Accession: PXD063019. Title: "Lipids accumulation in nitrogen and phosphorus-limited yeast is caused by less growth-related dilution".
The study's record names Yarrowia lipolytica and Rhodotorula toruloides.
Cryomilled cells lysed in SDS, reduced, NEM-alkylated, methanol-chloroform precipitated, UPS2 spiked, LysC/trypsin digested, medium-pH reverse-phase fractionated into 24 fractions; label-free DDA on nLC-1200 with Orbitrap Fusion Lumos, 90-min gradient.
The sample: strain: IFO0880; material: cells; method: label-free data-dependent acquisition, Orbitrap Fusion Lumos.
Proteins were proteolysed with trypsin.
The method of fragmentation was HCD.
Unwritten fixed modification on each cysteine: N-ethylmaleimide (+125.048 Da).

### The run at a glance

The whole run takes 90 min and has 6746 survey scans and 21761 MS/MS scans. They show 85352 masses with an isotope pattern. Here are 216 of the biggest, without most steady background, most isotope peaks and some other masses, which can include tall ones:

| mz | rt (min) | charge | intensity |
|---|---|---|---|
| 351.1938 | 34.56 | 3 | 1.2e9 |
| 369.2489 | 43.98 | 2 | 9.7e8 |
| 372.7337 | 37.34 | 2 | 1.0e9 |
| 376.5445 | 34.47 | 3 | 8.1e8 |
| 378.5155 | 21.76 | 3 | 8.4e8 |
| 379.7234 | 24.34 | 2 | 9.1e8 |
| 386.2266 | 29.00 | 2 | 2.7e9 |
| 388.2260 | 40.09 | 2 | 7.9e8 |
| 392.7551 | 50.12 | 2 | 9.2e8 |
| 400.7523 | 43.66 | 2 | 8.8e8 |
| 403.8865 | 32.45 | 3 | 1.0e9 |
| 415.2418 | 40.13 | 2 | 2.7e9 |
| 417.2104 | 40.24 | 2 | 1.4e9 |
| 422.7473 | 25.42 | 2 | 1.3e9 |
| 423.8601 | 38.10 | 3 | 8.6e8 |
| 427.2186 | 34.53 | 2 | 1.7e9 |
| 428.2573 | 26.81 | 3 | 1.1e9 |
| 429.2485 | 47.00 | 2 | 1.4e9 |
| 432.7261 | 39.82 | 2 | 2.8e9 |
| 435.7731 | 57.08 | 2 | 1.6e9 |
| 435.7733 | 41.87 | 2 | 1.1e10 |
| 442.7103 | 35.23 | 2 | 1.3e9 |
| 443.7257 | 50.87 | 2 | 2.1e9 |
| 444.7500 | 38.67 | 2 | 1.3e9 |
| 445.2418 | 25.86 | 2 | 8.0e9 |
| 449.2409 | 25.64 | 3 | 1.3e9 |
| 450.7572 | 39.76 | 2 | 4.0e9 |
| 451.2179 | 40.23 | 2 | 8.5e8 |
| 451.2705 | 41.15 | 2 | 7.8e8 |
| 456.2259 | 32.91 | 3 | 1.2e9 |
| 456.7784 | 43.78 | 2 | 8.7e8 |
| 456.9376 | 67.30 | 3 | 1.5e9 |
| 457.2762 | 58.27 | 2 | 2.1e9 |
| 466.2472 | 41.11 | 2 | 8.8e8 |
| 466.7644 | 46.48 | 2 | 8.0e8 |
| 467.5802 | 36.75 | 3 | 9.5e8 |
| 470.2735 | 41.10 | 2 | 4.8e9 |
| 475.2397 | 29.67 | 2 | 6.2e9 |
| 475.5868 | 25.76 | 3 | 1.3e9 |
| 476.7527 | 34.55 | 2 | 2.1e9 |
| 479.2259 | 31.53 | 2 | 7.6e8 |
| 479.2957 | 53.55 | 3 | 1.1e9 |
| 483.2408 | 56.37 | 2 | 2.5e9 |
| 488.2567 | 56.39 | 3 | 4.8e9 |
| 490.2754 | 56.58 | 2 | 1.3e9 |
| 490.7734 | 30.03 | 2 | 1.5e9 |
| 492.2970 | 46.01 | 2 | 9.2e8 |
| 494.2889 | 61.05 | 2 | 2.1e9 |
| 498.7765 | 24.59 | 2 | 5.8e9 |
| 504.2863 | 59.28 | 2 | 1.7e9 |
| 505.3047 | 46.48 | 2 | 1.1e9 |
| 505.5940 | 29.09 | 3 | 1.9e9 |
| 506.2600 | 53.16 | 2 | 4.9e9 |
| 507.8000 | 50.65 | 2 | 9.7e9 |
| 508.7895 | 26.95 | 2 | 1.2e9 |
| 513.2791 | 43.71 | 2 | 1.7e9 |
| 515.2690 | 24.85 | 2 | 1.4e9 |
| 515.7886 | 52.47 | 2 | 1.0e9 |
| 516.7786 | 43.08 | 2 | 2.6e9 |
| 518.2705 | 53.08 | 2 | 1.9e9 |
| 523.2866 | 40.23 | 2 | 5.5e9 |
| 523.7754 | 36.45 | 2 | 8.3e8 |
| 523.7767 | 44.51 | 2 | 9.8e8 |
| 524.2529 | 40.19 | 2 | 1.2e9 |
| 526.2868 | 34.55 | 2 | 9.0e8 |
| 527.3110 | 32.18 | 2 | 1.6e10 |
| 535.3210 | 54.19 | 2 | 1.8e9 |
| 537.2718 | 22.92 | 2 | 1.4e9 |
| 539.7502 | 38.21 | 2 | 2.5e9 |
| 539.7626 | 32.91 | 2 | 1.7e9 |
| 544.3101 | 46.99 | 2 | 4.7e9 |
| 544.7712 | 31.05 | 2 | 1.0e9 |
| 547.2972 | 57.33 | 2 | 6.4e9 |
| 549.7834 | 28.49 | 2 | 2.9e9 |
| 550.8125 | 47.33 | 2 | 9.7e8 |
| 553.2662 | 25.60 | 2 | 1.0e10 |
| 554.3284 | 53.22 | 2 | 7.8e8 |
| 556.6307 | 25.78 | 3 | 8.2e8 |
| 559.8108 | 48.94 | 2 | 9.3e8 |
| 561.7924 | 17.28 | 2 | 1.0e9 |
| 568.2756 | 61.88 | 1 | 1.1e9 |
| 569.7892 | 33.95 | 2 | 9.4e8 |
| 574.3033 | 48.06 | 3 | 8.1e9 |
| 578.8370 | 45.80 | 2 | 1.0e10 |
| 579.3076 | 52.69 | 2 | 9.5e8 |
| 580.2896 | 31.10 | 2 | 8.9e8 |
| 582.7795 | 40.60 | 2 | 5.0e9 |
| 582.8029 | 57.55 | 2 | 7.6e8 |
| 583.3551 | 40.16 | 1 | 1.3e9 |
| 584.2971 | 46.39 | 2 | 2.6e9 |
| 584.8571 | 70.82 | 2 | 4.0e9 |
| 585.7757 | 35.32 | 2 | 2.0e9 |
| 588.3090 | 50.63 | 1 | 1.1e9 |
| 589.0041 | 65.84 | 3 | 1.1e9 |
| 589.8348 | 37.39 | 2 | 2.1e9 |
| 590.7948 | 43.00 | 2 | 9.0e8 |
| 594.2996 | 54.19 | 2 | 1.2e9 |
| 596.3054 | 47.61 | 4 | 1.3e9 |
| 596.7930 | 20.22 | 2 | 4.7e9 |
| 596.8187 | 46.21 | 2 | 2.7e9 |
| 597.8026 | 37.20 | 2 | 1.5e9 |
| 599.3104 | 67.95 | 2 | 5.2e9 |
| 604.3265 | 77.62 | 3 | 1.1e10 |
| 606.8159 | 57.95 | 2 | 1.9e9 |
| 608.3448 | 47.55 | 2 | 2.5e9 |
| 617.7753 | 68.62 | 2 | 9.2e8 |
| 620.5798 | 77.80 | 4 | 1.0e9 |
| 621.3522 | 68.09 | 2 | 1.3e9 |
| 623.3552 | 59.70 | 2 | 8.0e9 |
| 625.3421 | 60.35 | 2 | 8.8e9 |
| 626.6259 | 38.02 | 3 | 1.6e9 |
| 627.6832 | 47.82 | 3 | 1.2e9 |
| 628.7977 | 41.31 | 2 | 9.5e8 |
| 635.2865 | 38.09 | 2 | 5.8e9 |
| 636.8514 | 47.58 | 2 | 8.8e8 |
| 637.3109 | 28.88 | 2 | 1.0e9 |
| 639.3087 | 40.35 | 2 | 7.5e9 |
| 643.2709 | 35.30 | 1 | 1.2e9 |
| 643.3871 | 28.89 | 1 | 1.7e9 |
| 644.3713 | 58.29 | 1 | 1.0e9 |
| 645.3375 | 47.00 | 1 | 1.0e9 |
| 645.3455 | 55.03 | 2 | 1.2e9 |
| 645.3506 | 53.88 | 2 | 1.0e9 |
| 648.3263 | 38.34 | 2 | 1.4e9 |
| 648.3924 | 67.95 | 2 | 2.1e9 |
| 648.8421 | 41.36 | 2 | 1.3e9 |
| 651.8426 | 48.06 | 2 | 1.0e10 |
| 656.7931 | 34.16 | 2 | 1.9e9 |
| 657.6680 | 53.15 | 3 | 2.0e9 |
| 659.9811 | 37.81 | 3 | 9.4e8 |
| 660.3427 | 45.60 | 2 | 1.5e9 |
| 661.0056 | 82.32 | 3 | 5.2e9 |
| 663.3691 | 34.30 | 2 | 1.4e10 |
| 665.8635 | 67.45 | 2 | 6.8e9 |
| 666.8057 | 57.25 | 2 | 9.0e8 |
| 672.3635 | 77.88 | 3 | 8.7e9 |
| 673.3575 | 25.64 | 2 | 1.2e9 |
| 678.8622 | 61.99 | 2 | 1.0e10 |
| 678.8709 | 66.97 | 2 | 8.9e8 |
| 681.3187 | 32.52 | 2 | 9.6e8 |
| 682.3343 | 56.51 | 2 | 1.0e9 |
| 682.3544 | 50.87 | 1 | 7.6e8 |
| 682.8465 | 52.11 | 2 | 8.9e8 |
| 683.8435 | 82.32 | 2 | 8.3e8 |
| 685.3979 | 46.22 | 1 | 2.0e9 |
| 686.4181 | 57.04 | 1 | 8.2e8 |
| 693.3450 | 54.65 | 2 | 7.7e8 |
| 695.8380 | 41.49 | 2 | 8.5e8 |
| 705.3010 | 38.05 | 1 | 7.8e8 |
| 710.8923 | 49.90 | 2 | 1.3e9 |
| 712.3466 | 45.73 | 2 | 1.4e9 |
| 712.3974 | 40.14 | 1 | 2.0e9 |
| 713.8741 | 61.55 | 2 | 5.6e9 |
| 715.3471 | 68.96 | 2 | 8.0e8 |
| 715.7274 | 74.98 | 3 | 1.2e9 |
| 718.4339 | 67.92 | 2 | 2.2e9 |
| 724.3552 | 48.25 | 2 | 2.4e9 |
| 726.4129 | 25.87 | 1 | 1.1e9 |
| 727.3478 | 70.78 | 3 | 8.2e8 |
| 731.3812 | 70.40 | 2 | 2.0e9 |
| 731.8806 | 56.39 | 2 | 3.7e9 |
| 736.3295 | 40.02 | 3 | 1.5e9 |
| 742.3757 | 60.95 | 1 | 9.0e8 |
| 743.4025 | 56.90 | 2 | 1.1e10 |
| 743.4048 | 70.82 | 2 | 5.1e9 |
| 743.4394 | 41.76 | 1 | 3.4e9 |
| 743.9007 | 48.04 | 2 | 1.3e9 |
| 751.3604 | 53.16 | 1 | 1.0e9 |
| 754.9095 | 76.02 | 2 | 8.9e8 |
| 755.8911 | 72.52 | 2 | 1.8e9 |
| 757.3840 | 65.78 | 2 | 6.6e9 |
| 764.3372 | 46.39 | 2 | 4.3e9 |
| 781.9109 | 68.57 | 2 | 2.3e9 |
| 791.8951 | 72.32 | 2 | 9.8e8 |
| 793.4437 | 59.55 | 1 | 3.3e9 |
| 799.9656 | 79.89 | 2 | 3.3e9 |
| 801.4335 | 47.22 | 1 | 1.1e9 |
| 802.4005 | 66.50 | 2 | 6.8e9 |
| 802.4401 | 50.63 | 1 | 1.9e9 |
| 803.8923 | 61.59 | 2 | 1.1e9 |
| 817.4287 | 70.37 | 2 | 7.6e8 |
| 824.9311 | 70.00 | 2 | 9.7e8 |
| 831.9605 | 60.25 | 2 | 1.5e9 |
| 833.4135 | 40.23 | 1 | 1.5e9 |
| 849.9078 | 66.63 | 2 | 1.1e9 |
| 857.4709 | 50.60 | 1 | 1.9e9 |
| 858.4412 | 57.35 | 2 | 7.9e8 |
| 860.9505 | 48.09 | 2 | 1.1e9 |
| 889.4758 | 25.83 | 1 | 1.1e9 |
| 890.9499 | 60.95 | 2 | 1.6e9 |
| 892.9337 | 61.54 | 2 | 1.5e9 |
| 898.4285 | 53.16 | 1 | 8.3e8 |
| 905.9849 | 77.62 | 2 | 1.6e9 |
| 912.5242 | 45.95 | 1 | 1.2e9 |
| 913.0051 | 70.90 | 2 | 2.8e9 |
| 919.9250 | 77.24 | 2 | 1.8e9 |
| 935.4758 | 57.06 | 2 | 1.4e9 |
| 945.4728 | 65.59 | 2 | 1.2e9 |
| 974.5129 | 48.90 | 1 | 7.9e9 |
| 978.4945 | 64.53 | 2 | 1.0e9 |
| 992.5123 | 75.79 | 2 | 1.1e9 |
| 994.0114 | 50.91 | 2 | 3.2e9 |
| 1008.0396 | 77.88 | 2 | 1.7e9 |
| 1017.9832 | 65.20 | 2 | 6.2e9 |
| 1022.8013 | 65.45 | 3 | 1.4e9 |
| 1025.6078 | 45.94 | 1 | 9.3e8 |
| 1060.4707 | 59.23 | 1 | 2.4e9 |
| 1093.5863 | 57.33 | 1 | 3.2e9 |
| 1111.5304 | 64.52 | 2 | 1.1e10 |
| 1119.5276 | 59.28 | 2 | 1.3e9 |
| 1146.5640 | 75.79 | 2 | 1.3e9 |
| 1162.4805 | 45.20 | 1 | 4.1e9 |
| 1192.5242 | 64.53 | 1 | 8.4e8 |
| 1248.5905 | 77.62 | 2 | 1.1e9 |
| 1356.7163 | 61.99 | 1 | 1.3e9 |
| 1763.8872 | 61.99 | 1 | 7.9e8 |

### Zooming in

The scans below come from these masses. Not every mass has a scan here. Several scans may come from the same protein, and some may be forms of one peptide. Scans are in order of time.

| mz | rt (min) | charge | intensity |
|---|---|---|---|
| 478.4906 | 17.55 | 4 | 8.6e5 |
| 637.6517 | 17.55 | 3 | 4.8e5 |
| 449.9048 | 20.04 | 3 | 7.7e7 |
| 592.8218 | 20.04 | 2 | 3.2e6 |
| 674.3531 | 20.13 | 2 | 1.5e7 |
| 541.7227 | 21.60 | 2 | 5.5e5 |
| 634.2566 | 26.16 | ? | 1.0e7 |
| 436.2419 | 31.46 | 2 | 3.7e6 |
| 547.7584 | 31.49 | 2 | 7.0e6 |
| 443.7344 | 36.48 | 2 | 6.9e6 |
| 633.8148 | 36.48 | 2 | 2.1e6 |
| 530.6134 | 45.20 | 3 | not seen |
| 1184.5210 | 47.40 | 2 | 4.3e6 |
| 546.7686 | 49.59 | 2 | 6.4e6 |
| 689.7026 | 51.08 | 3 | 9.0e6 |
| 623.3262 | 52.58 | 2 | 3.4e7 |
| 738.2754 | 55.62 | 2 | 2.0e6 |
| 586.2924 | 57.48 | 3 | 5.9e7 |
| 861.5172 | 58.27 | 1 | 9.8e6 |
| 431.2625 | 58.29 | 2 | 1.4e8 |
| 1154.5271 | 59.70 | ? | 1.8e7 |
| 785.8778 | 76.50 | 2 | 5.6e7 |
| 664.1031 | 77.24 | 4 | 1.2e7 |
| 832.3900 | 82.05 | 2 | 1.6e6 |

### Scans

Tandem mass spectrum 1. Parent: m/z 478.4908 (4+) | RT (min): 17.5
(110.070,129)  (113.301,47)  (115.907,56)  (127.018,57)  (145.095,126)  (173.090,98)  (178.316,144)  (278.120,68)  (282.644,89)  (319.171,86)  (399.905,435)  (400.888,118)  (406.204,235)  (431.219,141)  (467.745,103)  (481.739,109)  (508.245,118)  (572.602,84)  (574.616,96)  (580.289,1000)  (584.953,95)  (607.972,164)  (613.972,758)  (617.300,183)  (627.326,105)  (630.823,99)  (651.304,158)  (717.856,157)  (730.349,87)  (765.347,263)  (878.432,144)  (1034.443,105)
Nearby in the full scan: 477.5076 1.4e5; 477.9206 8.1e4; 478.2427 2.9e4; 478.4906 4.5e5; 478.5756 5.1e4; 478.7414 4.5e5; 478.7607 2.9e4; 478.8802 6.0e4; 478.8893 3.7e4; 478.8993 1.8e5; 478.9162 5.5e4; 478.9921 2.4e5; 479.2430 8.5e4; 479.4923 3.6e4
Identified fragments:
- 319.171: y3 +GSR
- 406.204: y4 +S
- 651.304: y7 +SSA
- 765.347: y8 +N
- 878.432: y9 +L
- 508.245: y10 2+ +H
- 580.289: y17 3+
- 613.972: y18 3+ +T
- 173.090: b2 +AT
- 630.823: b12 2+
- 717.856: b14 2+ +SS
- 145.095: a2
- 110.070: Imm-H
Candidate: ATSRPNAPTHLNSSASGSR 99%
From: Lysophospholipase NTE1 (FGENESH: predicted gene_5.496, A0A0K3CEY8)

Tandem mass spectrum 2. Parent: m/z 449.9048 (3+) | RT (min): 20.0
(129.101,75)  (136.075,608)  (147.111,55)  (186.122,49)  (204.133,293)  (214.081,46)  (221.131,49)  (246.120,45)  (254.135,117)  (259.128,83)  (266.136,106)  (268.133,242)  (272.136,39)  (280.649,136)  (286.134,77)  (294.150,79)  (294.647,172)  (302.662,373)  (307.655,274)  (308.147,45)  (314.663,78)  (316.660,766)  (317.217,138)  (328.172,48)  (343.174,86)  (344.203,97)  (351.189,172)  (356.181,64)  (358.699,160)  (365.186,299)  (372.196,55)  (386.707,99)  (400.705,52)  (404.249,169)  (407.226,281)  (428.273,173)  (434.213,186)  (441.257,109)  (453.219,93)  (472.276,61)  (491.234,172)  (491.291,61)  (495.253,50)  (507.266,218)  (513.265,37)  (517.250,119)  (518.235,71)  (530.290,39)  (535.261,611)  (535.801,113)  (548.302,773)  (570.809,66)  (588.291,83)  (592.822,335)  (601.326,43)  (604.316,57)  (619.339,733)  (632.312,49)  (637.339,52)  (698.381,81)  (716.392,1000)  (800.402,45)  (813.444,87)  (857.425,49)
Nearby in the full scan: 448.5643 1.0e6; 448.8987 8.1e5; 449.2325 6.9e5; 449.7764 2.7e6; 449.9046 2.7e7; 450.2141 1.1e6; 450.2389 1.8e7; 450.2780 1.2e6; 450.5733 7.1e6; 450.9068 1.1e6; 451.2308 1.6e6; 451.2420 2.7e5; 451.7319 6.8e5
Identified fragments:
- 147.111: y1 +K
- 204.133: y2 +G
- 317.217: y3 +L
- 404.249: y4 +S
- 548.302: y6 +GS
- 619.339: y7 +A
- 716.392: y8 +P
- 358.699: y8 2+
- 813.444: y9 +P
- 407.226: y9 2+
- 535.801: y11 2+ +RT
- 592.822: y12 2+ +N
- 434.213: b3 +YNR
- 535.261: b4 +T
- 268.133: b4 2+
- 632.312: b5 +P
- 316.660: b5 2+
- 365.186: b6 2+ +P
- 800.402: b7 +A
- 400.705: b7 2+
- 857.425: b8 +G
- 129.101: y1-H2O
- 186.122: y2-H2O
- 530.290: y6-H2O
- 601.326: y7-H2O
- 698.381: y8-H2O
- 517.250: b4-H2O
- 518.235: b4-NH3
- 259.128: b4-H2O 2+
- 307.655: b5-H2O 2+
- 308.147: b5-NH3 2+
- 356.181: b6-H2O 2+
- 507.266: a4
- 604.316: a5
- 372.196: internal NRT
- 513.265: internal PAGSSL
- 136.075: Imm-Y
Candidate: YNRTPPAGSSLGK 99%
From: RHTO0S02e06084g1_1 (RHTO0S_02e06084g, A0A061APR7)

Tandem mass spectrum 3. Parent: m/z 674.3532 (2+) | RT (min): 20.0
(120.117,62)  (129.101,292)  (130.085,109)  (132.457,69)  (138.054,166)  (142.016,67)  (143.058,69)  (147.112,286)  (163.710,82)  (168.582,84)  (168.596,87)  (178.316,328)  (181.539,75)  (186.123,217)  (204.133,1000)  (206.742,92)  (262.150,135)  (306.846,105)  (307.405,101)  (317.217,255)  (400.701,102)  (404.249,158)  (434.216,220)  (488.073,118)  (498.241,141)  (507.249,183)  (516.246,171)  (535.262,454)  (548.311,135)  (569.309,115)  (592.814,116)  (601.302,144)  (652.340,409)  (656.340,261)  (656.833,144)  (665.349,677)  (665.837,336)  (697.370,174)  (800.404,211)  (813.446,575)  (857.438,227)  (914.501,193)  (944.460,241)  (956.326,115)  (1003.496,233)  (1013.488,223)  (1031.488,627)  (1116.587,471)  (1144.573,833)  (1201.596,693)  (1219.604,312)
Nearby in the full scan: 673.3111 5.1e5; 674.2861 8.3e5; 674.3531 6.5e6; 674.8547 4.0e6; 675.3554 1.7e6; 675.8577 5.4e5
Same neutral mass as scan 2, at another charge and at about the same time. Recurring here: that scan's b8, y1, y2, y3, y4, y6, y9 and y12 2+.
Identified fragments:
- 147.112: y1 +K
- 204.133: y2 +G
- 317.217: y3 +L
- 404.249: y4 +S
- 548.311: y6 +GS
- 813.446: y9 +PPA
- 914.501: y10 +T
- 592.814: y12 2+ +NR
- 434.216: b3 +YNR
- 535.262: b4 +T
- 800.404: b7 +PPA
- 400.701: b7 2+
- 857.438: b8 +G
- 944.460: b9 +S
- 1031.488: b10 +S
- 516.246: b10 2+
- 1144.573: b11 +L
- 1201.596: b12 +G
- 601.302: b12 2+
- 129.101: y1-H2O
- 130.085: y1-NH3
- 186.123: y2-H2O
- 1013.488: b10-H2O
- 507.249: b10-H2O 2+
- 1003.496: a10
- 665.349: parent-H2O 2+
- 665.837: parent-NH3 2+
Candidate: YNRTPPAGSSLGK 99%
From: RHTO0S02e06084g1_1 (RHTO0S_02e06084g, A0A061APR7)

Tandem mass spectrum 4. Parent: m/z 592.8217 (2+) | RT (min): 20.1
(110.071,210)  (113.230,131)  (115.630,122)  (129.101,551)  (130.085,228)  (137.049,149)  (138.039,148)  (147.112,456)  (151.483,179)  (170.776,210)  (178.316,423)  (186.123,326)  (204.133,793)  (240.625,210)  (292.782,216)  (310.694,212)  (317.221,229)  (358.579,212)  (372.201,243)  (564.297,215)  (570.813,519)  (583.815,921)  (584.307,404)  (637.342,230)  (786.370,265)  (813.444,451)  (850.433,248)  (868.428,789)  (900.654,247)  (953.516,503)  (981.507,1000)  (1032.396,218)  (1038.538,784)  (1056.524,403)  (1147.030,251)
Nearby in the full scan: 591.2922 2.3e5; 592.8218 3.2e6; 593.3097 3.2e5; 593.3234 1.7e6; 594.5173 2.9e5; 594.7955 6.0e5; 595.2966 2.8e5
Relative to scan 3, the neutral mass is about 163.06 Da lighter. The peaks in common include scan 3's y1, y2, y3 and y9. Moved by the same mass: that scan's b4 to 372.201 (b3 here), b7 to 637.342 (b6 here), b10 to 868.428 (b9 here), b11 to 981.507 (b10 here), b12 to 1038.538 (b11 here).
Identified fragments:
- 147.112: y1 +K
- 204.133: y2 +G
- 317.221: y3 +L
- 813.444: y9
- 372.201: b3 +NRT
- 637.342: b6 +PPA
- 868.428: b9 +GSS
- 981.507: b10 +L
- 1038.538: b11 +G
- 129.101: y1-H2O
- 130.085: y1-NH3
- 186.123: y2-H2O
- 850.433: b9-H2O
- 953.516: a10
- 583.815: parent-H2O 2+
- 584.307: parent-NH3 2+
Candidate: NRTPPAGSSLGK 85%
From: RHTO0S02e06084g1_1 (RHTO0S_02e06084g, A0A061APR7)

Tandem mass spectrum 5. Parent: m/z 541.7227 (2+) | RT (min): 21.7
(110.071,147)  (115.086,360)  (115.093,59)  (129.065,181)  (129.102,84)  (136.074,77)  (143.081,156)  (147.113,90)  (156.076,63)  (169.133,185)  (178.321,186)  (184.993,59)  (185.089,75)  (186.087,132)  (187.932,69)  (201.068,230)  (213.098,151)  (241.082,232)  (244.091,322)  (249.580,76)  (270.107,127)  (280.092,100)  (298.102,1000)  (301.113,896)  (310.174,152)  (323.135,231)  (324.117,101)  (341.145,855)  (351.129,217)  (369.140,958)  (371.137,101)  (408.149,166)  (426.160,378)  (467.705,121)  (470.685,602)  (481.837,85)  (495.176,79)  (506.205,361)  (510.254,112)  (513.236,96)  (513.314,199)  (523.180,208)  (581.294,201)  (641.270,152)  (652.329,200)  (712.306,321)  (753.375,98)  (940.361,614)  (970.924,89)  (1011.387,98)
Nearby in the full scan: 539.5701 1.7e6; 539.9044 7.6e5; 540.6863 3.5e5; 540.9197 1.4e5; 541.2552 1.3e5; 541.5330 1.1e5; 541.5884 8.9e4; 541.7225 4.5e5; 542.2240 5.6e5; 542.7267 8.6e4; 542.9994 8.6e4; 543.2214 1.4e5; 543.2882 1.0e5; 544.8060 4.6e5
Identified fragments:
- 147.113: y1 +K
- 641.270: y4 +ECH
- 712.306: y5 +A
- 940.361: y6 +C
- 470.685: y6 2+
- 506.205: y7 2+ +A
- 143.081: b2 +AA
- 371.137: b3 +C
- 129.102: y1-H2O
- 115.086: a2
- 110.071: Imm-H
Candidate: AACAECHK 90%
From: FGENESH: predicted gene_8.70 protein (FGENESH: predicted gene_8.70, A0A0K3CF74)

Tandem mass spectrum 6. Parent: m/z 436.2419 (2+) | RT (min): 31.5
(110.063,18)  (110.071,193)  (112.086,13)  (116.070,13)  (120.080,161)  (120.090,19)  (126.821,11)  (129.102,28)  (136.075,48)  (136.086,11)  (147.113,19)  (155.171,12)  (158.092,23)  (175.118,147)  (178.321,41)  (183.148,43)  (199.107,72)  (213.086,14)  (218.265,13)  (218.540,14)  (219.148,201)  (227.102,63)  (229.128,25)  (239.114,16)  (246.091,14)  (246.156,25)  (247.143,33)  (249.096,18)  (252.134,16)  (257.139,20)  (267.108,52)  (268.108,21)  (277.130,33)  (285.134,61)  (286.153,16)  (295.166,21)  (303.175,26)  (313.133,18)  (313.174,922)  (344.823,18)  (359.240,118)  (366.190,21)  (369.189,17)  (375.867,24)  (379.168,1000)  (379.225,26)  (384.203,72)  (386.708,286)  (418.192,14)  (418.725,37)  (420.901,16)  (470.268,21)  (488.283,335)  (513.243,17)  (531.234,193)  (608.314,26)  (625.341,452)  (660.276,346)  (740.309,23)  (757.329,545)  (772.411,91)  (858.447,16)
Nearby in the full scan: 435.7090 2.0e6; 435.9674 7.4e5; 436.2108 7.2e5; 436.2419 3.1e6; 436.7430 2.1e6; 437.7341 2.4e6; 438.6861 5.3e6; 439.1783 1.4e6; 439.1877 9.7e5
Identified fragments:
- 175.118: y1 +R
- 246.156: y2 +A
- 359.240: y3 +L
- 488.283: y4 +E
- 625.341: y5 +H
- 313.174: y5 2+
- 772.411: y6 +F
- 386.708: y6 2+
- 247.143: b2 +VF
- 384.203: b3 +H
- 513.243: b4 +E
- 158.092: y1-NH3
- 229.128: y2-NH3
- 470.268: y4-H2O
- 366.190: b3-H2O
- 608.314: b5-H2O
- 219.148: a2
- 239.114: internal HE-CO
- 249.096: internal HE-H2O
- 257.139: internal FH-CO
- 267.108: internal HE
- 285.134: internal FH
- 110.071: Imm-H
- 112.086: Imm-R-NH3
- 120.080: Imm-F
Candidate: VFHELAR 99%
From: Lysophospholipase NTE1 (FGENESH: predicted gene_5.496, A0A0K3CEY8)

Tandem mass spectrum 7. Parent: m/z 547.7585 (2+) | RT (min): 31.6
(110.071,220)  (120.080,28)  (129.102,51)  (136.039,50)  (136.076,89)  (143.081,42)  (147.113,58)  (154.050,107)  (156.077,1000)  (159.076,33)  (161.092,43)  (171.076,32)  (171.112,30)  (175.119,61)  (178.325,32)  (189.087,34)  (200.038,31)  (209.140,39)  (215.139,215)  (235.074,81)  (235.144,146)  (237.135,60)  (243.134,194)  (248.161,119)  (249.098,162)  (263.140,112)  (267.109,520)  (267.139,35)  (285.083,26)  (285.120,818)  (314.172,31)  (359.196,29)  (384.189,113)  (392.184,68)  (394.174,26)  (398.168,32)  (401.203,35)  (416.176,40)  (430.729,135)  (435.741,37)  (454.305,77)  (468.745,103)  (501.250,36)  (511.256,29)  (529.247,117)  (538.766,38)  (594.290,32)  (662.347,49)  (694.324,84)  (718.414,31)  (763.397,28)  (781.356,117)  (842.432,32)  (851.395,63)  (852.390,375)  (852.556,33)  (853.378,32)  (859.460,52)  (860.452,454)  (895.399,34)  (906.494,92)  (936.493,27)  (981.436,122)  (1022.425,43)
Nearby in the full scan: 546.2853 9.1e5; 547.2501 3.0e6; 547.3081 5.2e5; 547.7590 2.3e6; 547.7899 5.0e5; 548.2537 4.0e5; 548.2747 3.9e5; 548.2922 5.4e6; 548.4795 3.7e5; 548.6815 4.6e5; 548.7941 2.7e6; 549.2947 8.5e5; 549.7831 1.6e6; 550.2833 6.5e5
Identified fragments:
- 175.119: y1 +R
- 694.324: y5
- 781.356: y6 +S
- 852.390: y7 +A
- 981.436: y8 +E
- 243.134: b2 +IE
- 314.172: b3 +A
- 401.203: b4 +S
- 529.247: y4-H2O
- 215.139: a2
- 538.766: parent-H2O 2+
- 120.080: Imm-F
Candidate: IEASFEENR 98%
From: V-type proton ATPase subunit G (AAT19DRAFT_16397, A0A2T0A3A5)

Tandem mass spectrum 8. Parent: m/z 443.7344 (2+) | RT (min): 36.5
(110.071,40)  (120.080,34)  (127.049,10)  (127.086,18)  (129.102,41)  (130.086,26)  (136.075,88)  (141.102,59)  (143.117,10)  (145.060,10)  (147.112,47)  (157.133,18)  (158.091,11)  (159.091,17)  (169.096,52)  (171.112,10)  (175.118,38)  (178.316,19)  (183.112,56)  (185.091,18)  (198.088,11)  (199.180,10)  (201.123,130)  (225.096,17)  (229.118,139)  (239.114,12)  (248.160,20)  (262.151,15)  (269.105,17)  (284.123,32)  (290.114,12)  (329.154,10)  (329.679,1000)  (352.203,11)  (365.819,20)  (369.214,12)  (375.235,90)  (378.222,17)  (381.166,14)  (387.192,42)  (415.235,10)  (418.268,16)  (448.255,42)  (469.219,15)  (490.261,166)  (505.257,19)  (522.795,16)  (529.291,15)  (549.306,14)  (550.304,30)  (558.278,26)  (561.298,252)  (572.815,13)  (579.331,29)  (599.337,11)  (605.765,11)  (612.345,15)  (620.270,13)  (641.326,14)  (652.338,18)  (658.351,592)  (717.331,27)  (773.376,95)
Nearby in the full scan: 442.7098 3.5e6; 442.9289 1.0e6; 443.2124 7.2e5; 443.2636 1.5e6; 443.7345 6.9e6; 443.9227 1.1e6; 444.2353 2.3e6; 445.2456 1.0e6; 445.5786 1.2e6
Identified fragments:
- 175.118: y1 +R
- 262.151: y2 +S
- 375.235: y3 +L
- 490.261: y4 +D
- 561.298: y5 +A
- 658.351: y6 +P
- 329.679: y6 2+
- 773.376: y7 +D
- 387.192: y7 2+
- 229.118: b2 +ID
- 158.091: y1-NH3
- 641.326: y6-NH3
- 201.123: a2
- 141.102: internal PA-CO
- 169.096: internal PA
- 284.123: internal DPA
Candidate: IDPADLSR 99%
From: Glycerol-3-phosphate dehydrogenase (FGENESH: predicted gene_14.256, A0A0K3CQV9)

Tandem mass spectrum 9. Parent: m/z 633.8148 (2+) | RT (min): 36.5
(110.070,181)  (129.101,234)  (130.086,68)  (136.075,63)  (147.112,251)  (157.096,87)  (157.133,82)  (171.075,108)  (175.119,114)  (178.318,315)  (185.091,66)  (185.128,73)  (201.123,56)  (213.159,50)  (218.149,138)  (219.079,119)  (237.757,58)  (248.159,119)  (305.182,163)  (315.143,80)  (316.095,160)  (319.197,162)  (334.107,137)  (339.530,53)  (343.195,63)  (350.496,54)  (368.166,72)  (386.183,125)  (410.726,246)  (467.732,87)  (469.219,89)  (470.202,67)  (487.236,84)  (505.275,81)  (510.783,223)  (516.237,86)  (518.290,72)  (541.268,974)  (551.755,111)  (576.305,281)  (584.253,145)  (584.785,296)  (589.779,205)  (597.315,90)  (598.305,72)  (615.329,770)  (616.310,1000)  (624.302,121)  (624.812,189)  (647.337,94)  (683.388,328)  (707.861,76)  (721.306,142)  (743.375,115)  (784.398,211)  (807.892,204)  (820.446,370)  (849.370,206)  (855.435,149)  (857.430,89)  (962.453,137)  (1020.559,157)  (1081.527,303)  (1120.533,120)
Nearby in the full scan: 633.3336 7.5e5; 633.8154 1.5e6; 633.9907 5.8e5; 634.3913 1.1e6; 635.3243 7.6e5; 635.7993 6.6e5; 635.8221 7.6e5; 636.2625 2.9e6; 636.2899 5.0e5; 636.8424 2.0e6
Identified fragments:
- 147.112: y1 +K
- 218.149: y2 +A
- 305.182: y3 +S
- 683.388: y6 +HQL
- 820.446: y7 +H
- 410.726: y7 2+
- 1020.559: y9 +SI
- 510.783: y9 2+
- 576.305: y10 2+ +M
- 334.107: b3 +DMS
- 584.253: b5 +IH
- 721.306: b6 +H
- 849.370: b7 +Q
- 962.453: b8 +L
- 1120.533: b10 +SA
- 129.101: y1-H2O
- 130.086: y1-NH3
- 201.123: y2-NH3
- 316.095: b3-H2O
- 516.237: b9-H2O 2+
- 551.755: b10-H2O 2+
- 219.079: a2
- 624.812: parent-H2O 2+
- 110.070: Imm-H
Candidate: DMSIHHQLSAK 99%
From: FGENESH: predicted gene_2.592 protein (FGENESH: predicted gene_2.592, A0A0K3CA84)

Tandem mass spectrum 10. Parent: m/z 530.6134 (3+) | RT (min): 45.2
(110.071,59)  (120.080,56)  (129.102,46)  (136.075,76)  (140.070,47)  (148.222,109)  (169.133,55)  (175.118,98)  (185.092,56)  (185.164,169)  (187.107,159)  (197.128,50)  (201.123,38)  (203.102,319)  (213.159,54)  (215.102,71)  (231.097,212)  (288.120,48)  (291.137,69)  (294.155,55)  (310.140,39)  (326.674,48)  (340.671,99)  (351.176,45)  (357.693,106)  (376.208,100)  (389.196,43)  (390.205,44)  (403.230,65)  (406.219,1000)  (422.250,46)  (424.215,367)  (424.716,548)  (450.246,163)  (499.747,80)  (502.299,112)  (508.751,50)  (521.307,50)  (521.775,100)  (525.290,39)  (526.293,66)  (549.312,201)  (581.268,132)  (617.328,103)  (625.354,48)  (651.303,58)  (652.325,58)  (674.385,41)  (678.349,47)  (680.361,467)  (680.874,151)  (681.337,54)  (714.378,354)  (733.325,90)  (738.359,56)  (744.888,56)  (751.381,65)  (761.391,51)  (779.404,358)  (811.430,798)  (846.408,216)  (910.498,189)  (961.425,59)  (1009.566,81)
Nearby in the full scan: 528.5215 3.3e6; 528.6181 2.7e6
Identified fragments:
- 175.118: y1 +R
- 403.230: y3 +VE
- 502.299: y4 +V
- 617.328: y5 +D
- 714.378: y6 +P
- 357.693: y6 2+
- 811.430: y7 +P
- 406.219: y7 2+
- 910.498: y8 +V
- 1009.566: y9 +V
- 744.888: y14 2+
- 231.097: b2 +TE
- 288.120: b3 +G
- 581.268: b6 +VGH
- 291.137: b6 2+
- 340.671: b7 2+ +V
- 779.404: b8 +V
- 390.205: b8 2+
- 761.391: b8-H2O
- 203.102: a2
- 169.133: internal VP-CO
- 187.107: internal DV-CO
- 197.128: internal VP
- 215.102: internal DV
- 294.155: internal VGH
- 310.140: internal PPD
- 351.176: internal GVGH
- 110.071: Imm-H
Candidate: TEGVGHVVPPDVVER 99%
From: Proteophosphoglycan 5 (FGENESH: predicted gene_3.574, A0A0K3CCB3)

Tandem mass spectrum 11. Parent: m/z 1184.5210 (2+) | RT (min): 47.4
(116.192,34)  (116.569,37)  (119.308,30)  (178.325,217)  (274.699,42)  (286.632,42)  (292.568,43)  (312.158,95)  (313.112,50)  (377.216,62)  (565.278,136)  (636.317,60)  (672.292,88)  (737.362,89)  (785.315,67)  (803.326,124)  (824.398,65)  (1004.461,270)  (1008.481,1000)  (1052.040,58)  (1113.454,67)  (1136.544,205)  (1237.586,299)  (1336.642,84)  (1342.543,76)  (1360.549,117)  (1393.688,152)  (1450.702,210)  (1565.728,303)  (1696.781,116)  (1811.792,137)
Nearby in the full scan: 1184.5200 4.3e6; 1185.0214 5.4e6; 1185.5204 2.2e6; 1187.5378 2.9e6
Identified fragments:
- 377.216: y3 +TTR
- 565.278: y5 +GM
- 636.317: y6 +A
- 737.362: y7 +T
- 824.398: y8 +S
- 1008.481: y10 +PS
- 1136.544: y11 +Q
- 1237.586: y12 +T
- 1336.642: y13 +V
- 1393.688: y14 +G
- 1450.702: y15 +G
- 1565.728: y16 +N(deam)
- 1696.781: y17 +M
- 1811.792: y18 +D
- 1004.461: y20 2+ +PV
- 672.292: b7
- 803.326: b8 +M
- 785.315: b8-H2O
- 1113.454: b12-H2O
- 312.158: internal PVD
Candidate: ASDSPVDMN(deam)GGVTQPSSTAGMTTR 99%
From: BY PROTMAP: gi|342321171|gb|EGU13106.1| putative BZIP transcription factor AtfA [Rhodotorula glutinis ATCC 204091] (FGENESH: predicted gene_12.190, A0A0K3CKH6)

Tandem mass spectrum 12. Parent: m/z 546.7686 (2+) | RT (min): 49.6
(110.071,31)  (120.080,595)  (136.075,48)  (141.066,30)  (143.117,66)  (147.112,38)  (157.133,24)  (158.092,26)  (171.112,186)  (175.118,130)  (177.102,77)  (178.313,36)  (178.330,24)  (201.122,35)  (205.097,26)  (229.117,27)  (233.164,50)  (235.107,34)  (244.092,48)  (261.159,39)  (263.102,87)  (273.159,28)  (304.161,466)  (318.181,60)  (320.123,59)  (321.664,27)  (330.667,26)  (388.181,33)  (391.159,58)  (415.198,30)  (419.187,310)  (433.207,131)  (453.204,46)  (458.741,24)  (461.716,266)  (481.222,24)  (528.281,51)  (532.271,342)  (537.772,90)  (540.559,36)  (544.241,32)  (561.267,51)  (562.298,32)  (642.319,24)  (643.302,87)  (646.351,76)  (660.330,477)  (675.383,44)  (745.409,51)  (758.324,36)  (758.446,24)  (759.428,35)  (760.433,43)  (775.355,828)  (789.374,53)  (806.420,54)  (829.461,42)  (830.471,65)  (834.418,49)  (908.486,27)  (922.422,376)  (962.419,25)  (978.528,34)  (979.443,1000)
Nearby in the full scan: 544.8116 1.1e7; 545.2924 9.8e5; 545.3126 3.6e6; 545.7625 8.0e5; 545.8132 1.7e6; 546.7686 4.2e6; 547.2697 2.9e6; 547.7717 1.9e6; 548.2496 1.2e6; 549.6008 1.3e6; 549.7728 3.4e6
Identified fragments:
- 175.118: y1 +R
- 304.161: y2 +E
- 419.187: y3 +D
- 532.271: y4 +I
- 660.330: y5 +Q
- 330.667: y5 2+
- 775.355: y6 +D
- 388.181: y6 2+
- 922.422: y7 +F
- 461.716: y7 2+
- 979.443: y8 +G
- 171.112: b2 +LG
- 318.181: b3 +F
- 433.207: b4 +D
- 561.267: b5 +Q
- 789.374: b7 +ID
- 158.092: y1-NH3
- 642.319: y5-H2O
- 643.302: y5-NH3
- 321.664: y5-H2O 2+
- 758.324: y6-NH3
- 453.204: y7-NH3 2+
- 962.419: y8-NH3
- 481.222: y8-H2O 2+
- 415.198: b4-H2O
- 544.241: b5-NH3
- 143.117: a2
- 177.102: internal GF-CO
- 201.122: internal ID-CO
- 205.097: internal GF
- 229.117: internal ID
- 235.107: internal FD-CO
- 244.092: internal DQ
- 263.102: internal FD
- 320.123: internal GFD
- 391.159: internal FDQ
- 120.080: Imm-F
Candidate: LGFDQIDER 99%
From: Glycerol-3-phosphate dehydrogenase (FGENESH: predicted gene_14.256, A0A0K3CQV9)

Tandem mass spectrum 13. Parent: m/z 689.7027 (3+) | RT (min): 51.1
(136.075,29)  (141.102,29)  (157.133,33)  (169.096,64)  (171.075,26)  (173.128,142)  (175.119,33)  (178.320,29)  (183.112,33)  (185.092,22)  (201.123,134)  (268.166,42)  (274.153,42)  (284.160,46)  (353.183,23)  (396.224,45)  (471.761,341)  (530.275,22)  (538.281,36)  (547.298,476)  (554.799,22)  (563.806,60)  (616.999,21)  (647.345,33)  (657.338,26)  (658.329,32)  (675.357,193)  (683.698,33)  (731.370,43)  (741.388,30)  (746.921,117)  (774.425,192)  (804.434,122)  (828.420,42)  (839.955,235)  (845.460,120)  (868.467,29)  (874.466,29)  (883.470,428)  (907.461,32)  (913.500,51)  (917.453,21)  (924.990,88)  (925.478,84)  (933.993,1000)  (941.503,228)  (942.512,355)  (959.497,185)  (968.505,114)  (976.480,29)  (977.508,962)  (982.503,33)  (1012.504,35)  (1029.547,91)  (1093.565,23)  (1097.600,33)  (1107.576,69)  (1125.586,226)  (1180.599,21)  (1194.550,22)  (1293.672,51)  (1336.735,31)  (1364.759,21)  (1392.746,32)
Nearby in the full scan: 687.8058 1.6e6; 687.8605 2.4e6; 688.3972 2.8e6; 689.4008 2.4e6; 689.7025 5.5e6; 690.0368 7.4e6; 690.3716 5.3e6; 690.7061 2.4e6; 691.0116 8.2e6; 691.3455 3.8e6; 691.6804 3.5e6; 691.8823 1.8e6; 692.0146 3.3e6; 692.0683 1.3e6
Identified fragments:
- 175.119: y1 +R
- 547.298: y4 +PQF
- 274.153: y4 2+
- 675.357: y5 +Q
- 774.425: y6 +V
- 845.460: y7 +A
- 942.512: y8 +P
- 471.761: y8 2+
- 1029.547: y9 +S
- 563.806: y10 2+ +P
- 1336.735: y12 +PL
- 746.921: y13 2+ +R
- 804.434: y14 2+ +D
- 839.955: y15 2+ +A
- 883.470: y16 2+ +S
- 933.993: y17 2+ +T
- 977.508: y18 2+ +S
- 201.123: b2 +IS
- 731.370: b7
- 828.420: b8 +P
- 941.503: b9 +L
- 1125.586: b11 +PS
- 1293.672: b13 +PA
- 647.345: b13 2+
- 1392.746: b14 +V
- 530.275: y4-NH3
- 658.329: y5-NH3
- 554.799: y10-H2O 2+
- 874.466: y16-H2O 2+
- 924.990: y17-H2O 2+
- 968.505: y18-H2O 2+
- 183.112: b2-H2O
- 284.160: b3-H2O
- 1107.576: b11-H2O
- 173.128: a2
- 1097.600: a11
- 1364.759: a14
- 683.698: parent-H2O 3+
- 141.102: internal PA-CO
- 169.096: internal PA
- 185.092: internal PS
- 268.166: internal PAV
- 353.183: internal PSPA
- 396.224: internal PAVQ
Candidate: ISTSADRPLPSPAVQPQFR 99%
From: Uncharacterized protein (AAT19DRAFT_13476, A0A2T0AEP0)

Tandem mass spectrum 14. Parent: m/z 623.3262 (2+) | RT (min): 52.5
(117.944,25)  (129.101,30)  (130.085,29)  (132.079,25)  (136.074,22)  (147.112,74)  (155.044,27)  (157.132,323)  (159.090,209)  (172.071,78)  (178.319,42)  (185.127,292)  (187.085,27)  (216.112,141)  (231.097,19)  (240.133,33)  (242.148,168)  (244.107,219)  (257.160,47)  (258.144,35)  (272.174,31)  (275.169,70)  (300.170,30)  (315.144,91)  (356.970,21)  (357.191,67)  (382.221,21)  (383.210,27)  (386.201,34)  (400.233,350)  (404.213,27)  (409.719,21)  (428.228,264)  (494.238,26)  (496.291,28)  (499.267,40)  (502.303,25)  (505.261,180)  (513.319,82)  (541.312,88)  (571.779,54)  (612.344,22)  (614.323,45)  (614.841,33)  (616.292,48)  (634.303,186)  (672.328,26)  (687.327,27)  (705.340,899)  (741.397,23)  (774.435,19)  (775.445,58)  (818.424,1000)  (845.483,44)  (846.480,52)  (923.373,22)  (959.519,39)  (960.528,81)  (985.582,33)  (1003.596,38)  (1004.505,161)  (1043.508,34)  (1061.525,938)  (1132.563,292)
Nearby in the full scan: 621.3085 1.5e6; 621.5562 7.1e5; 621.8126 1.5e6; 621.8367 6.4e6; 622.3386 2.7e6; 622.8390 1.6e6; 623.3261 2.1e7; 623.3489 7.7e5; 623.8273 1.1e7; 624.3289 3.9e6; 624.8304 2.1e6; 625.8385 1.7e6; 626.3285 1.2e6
Identified fragments:
- 147.112: y1 +K
- 275.169: y2 +Q
- 404.213: y3 +E
- 505.261: y4 +T
- 634.303: y5 +E
- 705.340: y6 +A
- 818.424: y7 +L
- 409.719: y7 2+
- 1004.505: y8 +W
- 1061.525: y9 +G
- 1132.563: y10 +A
- 185.127: b2 +LA
- 242.148: b3 +G
- 428.228: b4 +W
- 541.312: b5 +L
- 612.344: b6 +A
- 741.397: b7 +E
- 129.101: y1-H2O
- 130.085: y1-NH3
- 257.160: y2-H2O
- 258.144: y2-NH3
- 386.201: y3-H2O
- 616.292: y5-H2O
- 687.327: y6-H2O
- 494.238: y8-NH3 2+
- 1043.508: y9-H2O
- 157.132: a2
- 400.233: a4
- 513.319: a5
- 614.323: parent-H2O 2+
- 216.112: internal GW-CO
- 231.097: internal ET
- 244.107: internal GW
- 272.174: internal WL-CO
- 300.170: internal WL
- 315.144: internal AGW
- 357.191: internal GWL
- 159.090: Imm-W
Candidate: LAGWLAETEQK 99%
From: Lysophospholipase NTE1 (FGENESH: predicted gene_5.496, A0A0K3CEY8)

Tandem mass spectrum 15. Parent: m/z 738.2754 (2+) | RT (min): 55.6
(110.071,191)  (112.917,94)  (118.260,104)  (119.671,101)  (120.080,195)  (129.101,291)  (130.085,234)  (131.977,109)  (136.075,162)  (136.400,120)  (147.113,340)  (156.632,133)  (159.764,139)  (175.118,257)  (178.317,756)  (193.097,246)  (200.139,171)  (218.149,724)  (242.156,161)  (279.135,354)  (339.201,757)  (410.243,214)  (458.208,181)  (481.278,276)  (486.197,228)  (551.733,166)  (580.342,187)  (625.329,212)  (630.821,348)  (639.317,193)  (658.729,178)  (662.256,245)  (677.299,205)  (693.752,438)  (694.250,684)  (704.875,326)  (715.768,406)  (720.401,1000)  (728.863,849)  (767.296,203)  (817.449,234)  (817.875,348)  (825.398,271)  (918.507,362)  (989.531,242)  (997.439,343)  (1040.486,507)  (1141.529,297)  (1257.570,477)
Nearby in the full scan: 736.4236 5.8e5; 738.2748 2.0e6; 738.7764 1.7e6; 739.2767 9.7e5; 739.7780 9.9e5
Identified fragments: -
Candidate: no peptide assigned

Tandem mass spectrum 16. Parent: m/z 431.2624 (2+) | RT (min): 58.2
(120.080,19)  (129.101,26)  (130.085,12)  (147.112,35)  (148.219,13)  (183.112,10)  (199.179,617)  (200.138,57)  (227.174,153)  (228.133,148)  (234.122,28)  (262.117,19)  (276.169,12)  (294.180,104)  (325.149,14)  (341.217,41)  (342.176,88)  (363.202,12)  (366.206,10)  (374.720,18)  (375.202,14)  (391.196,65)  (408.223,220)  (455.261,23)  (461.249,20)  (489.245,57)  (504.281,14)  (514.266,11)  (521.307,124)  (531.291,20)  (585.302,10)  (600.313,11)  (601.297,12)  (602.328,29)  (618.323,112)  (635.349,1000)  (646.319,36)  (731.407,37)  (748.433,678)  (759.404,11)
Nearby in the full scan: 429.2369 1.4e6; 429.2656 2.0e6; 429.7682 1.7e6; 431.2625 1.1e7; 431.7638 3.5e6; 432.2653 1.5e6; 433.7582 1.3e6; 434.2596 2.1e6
Identified fragments:
- 147.112: y1 +K
- 294.180: y2 +F
- 408.223: y3 +N
- 521.307: y4 +I
- 635.349: y5 +N
- 748.433: y6 +L
- 374.720: y6 2+
- 227.174: b2 +IL
- 341.217: b3 +N
- 129.101: y1-H2O
- 130.085: y1-NH3
- 276.169: y2-H2O
- 391.196: y3-NH3
- 504.281: y4-NH3
- 618.323: y5-NH3
- 731.407: y6-NH3
- 366.206: y6-NH3 2+
- 199.179: a2
- 200.138: internal LN-CO
- 228.133: internal LN
- 234.122: internal NF-CO
- 262.117: internal NF
- 342.176: internal NIN
- 375.202: internal INF
- 455.261: internal LNIN
- 489.245: internal NINF
- 120.080: Imm-F
Candidate: ILNINFK 99%
From: RHTO0S02e06084g1_1 (RHTO0S_02e06084g, A0A061APR7)

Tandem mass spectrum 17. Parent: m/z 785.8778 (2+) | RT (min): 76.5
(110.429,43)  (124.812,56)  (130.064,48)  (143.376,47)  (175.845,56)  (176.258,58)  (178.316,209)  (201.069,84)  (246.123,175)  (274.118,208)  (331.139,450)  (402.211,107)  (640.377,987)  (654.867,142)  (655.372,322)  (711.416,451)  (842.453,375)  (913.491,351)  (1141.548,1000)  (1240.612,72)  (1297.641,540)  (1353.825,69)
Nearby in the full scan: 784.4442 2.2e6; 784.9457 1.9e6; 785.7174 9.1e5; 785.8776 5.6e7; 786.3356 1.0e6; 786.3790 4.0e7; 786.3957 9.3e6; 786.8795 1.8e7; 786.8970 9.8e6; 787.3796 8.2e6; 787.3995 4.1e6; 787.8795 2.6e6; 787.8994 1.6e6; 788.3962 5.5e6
Identified fragments:
- 640.377: y6
- 711.416: y7 +A
- 842.453: y8 +M
- 913.491: y9 +A
- 1141.548: y10 +C
- 1240.612: y11 +V
- 1297.641: y12 +G
- 274.118: b2 +SW
- 331.139: b3 +G
- 246.123: a2
Candidate: SWGVCAMAPPTGLR 99%
From: Glycerol-3-phosphate dehydrogenase (FGENESH: predicted gene_14.256, A0A0K3CQV9)

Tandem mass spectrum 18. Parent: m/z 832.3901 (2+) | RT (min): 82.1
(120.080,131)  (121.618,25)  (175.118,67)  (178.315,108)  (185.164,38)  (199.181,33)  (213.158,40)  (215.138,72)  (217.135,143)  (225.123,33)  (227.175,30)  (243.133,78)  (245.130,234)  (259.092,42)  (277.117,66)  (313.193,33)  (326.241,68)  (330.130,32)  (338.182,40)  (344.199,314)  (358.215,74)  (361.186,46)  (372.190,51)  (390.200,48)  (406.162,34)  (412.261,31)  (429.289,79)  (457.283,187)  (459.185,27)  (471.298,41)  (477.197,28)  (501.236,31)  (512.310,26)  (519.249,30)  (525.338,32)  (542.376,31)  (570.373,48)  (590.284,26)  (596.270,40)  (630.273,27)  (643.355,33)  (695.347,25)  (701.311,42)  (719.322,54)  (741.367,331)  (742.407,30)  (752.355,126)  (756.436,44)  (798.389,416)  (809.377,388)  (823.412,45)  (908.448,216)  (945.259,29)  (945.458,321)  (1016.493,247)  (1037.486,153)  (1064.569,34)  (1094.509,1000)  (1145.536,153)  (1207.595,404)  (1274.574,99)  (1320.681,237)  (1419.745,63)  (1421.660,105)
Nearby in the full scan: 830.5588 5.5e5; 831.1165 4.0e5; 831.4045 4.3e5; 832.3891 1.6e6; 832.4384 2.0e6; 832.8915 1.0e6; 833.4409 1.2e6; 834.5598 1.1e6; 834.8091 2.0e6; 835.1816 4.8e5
Identified fragments:
- 175.118: y1 +R
- 361.186: y3 +GE
- 741.367: y6 +PPW
- 798.389: y7 +G
- 945.458: y8 +F
- 1016.493: y9 +A
- 1145.536: y10 +E
- 1274.574: y11 +E
- 1421.660: y12 +F
- 243.133: b2 +EL
- 390.200: b3 +F
- 519.249: b4 +E
- 719.322: b6 +EA
- 225.123: b2-H2O
- 372.190: b3-H2O
- 501.236: b4-H2O
- 630.273: b5-H2O
- 701.311: b6-H2O
- 215.138: a2
- 330.130: internal EEA
- 406.162: internal FEE
- 477.197: internal FEEA
- 120.080: Imm-F
Candidate: ELFEEAFGPPWGER 99%
From: Metallo-dependent phosphatase-like protein (AAT19DRAFT_11761, A0A2S9ZWI1)

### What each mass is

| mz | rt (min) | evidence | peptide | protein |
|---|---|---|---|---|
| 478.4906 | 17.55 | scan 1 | ATSRPNAPTHLNSSASGSR | Lysophospholipase NTE1 (A0A0K3CEY8) |
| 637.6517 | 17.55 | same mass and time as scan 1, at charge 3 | ATSRPNAPTHLNSSASGSR | Lysophospholipase NTE1 (A0A0K3CEY8) |
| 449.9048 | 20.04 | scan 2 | YNRTPPAGSSLGK | RHTO0S02e06084g1_1 (A0A061APR7) |
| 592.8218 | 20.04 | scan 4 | NRTPPAGSSLGK | RHTO0S02e06084g1_1 (A0A061APR7) |
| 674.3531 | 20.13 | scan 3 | YNRTPPAGSSLGK | RHTO0S02e06084g1_1 (A0A061APR7) |
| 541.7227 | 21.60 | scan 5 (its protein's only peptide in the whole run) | AACAECHK | FGENESH: predicted gene_8.70 protein (A0A0K3CF74) (rests on one peptide) |
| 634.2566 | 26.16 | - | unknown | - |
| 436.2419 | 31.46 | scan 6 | VFHELAR | Lysophospholipase NTE1 (A0A0K3CEY8) |
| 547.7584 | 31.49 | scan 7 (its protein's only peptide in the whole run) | IEASFEENR | V-type proton ATPase subunit G (A0A2T0A3A5) (rests on one peptide) |
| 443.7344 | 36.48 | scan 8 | IDPADLSR | Glycerol-3-phosphate dehydrogenase (A0A0K3CQV9) |
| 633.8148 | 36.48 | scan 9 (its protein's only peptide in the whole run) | DMSIHHQLSAK | FGENESH: predicted gene_2.592 protein (A0A0K3CA84) (rests on one peptide) |
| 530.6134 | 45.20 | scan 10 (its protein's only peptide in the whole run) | TEGVGHVVPPDVVER | Proteophosphoglycan 5 (A0A0K3CCB3) (rests on one peptide) |
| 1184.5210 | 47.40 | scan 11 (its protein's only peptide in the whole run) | ASDSPVDMN(deam)GGVTQPSSTAGMTTR | BY PROTMAP: gi|342321171|gb|EGU13106.1| putative BZIP transcription factor AtfA [Rhodotorula glutinis ATCC 204091] (A0A0K3CKH6) (rests on one peptide) |
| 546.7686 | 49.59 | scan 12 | LGFDQIDER | Glycerol-3-phosphate dehydrogenase (A0A0K3CQV9) |
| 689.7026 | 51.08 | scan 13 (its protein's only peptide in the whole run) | ISTSADRPLPSPAVQPQFR | Uncharacterized protein (A0A2T0AEP0) (rests on one peptide) |
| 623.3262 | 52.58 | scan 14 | LAGWLAETEQK | Lysophospholipase NTE1 (A0A0K3CEY8) |
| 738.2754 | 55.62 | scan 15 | unknown | - |
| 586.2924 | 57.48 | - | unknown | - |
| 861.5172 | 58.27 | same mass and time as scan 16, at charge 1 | ILNINFK | RHTO0S02e06084g1_1 (A0A061APR7) |
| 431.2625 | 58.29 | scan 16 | ILNINFK | RHTO0S02e06084g1_1 (A0A061APR7) |
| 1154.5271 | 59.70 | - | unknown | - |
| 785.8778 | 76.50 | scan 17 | SWGVCAMAPPTGLR | Glycerol-3-phosphate dehydrogenase (A0A0K3CQV9) |
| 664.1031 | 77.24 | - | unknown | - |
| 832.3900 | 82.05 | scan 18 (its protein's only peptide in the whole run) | ELFEEAFGPPWGER | Metallo-dependent phosphatase-like protein (A0A2S9ZWI1) (rests on one peptide) |

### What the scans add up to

- Scans 1, 6 and 14: 3 peptides of Lysophospholipase NTE1 (FGENESH: predicted gene_5.496, A0A0K3CEY8). These scans cover residues 148-154, 419-437 and 1222-1232 of its 1677 residues.
- Scans 2, 3, 4 and 16: 3 peptides of RHTO0S02e06084g1_1 (RHTO0S_02e06084g, A0A061APR7). These scans cover residues 299-311 and 315-321 of its 604 residues.
- Scans 8, 12 and 17: 3 peptides of Glycerol-3-phosphate dehydrogenase (FGENESH: predicted gene_14.256, A0A0K3CQV9). These scans cover residues 533-546, 690-697 and 702-710 of its 1351 residues.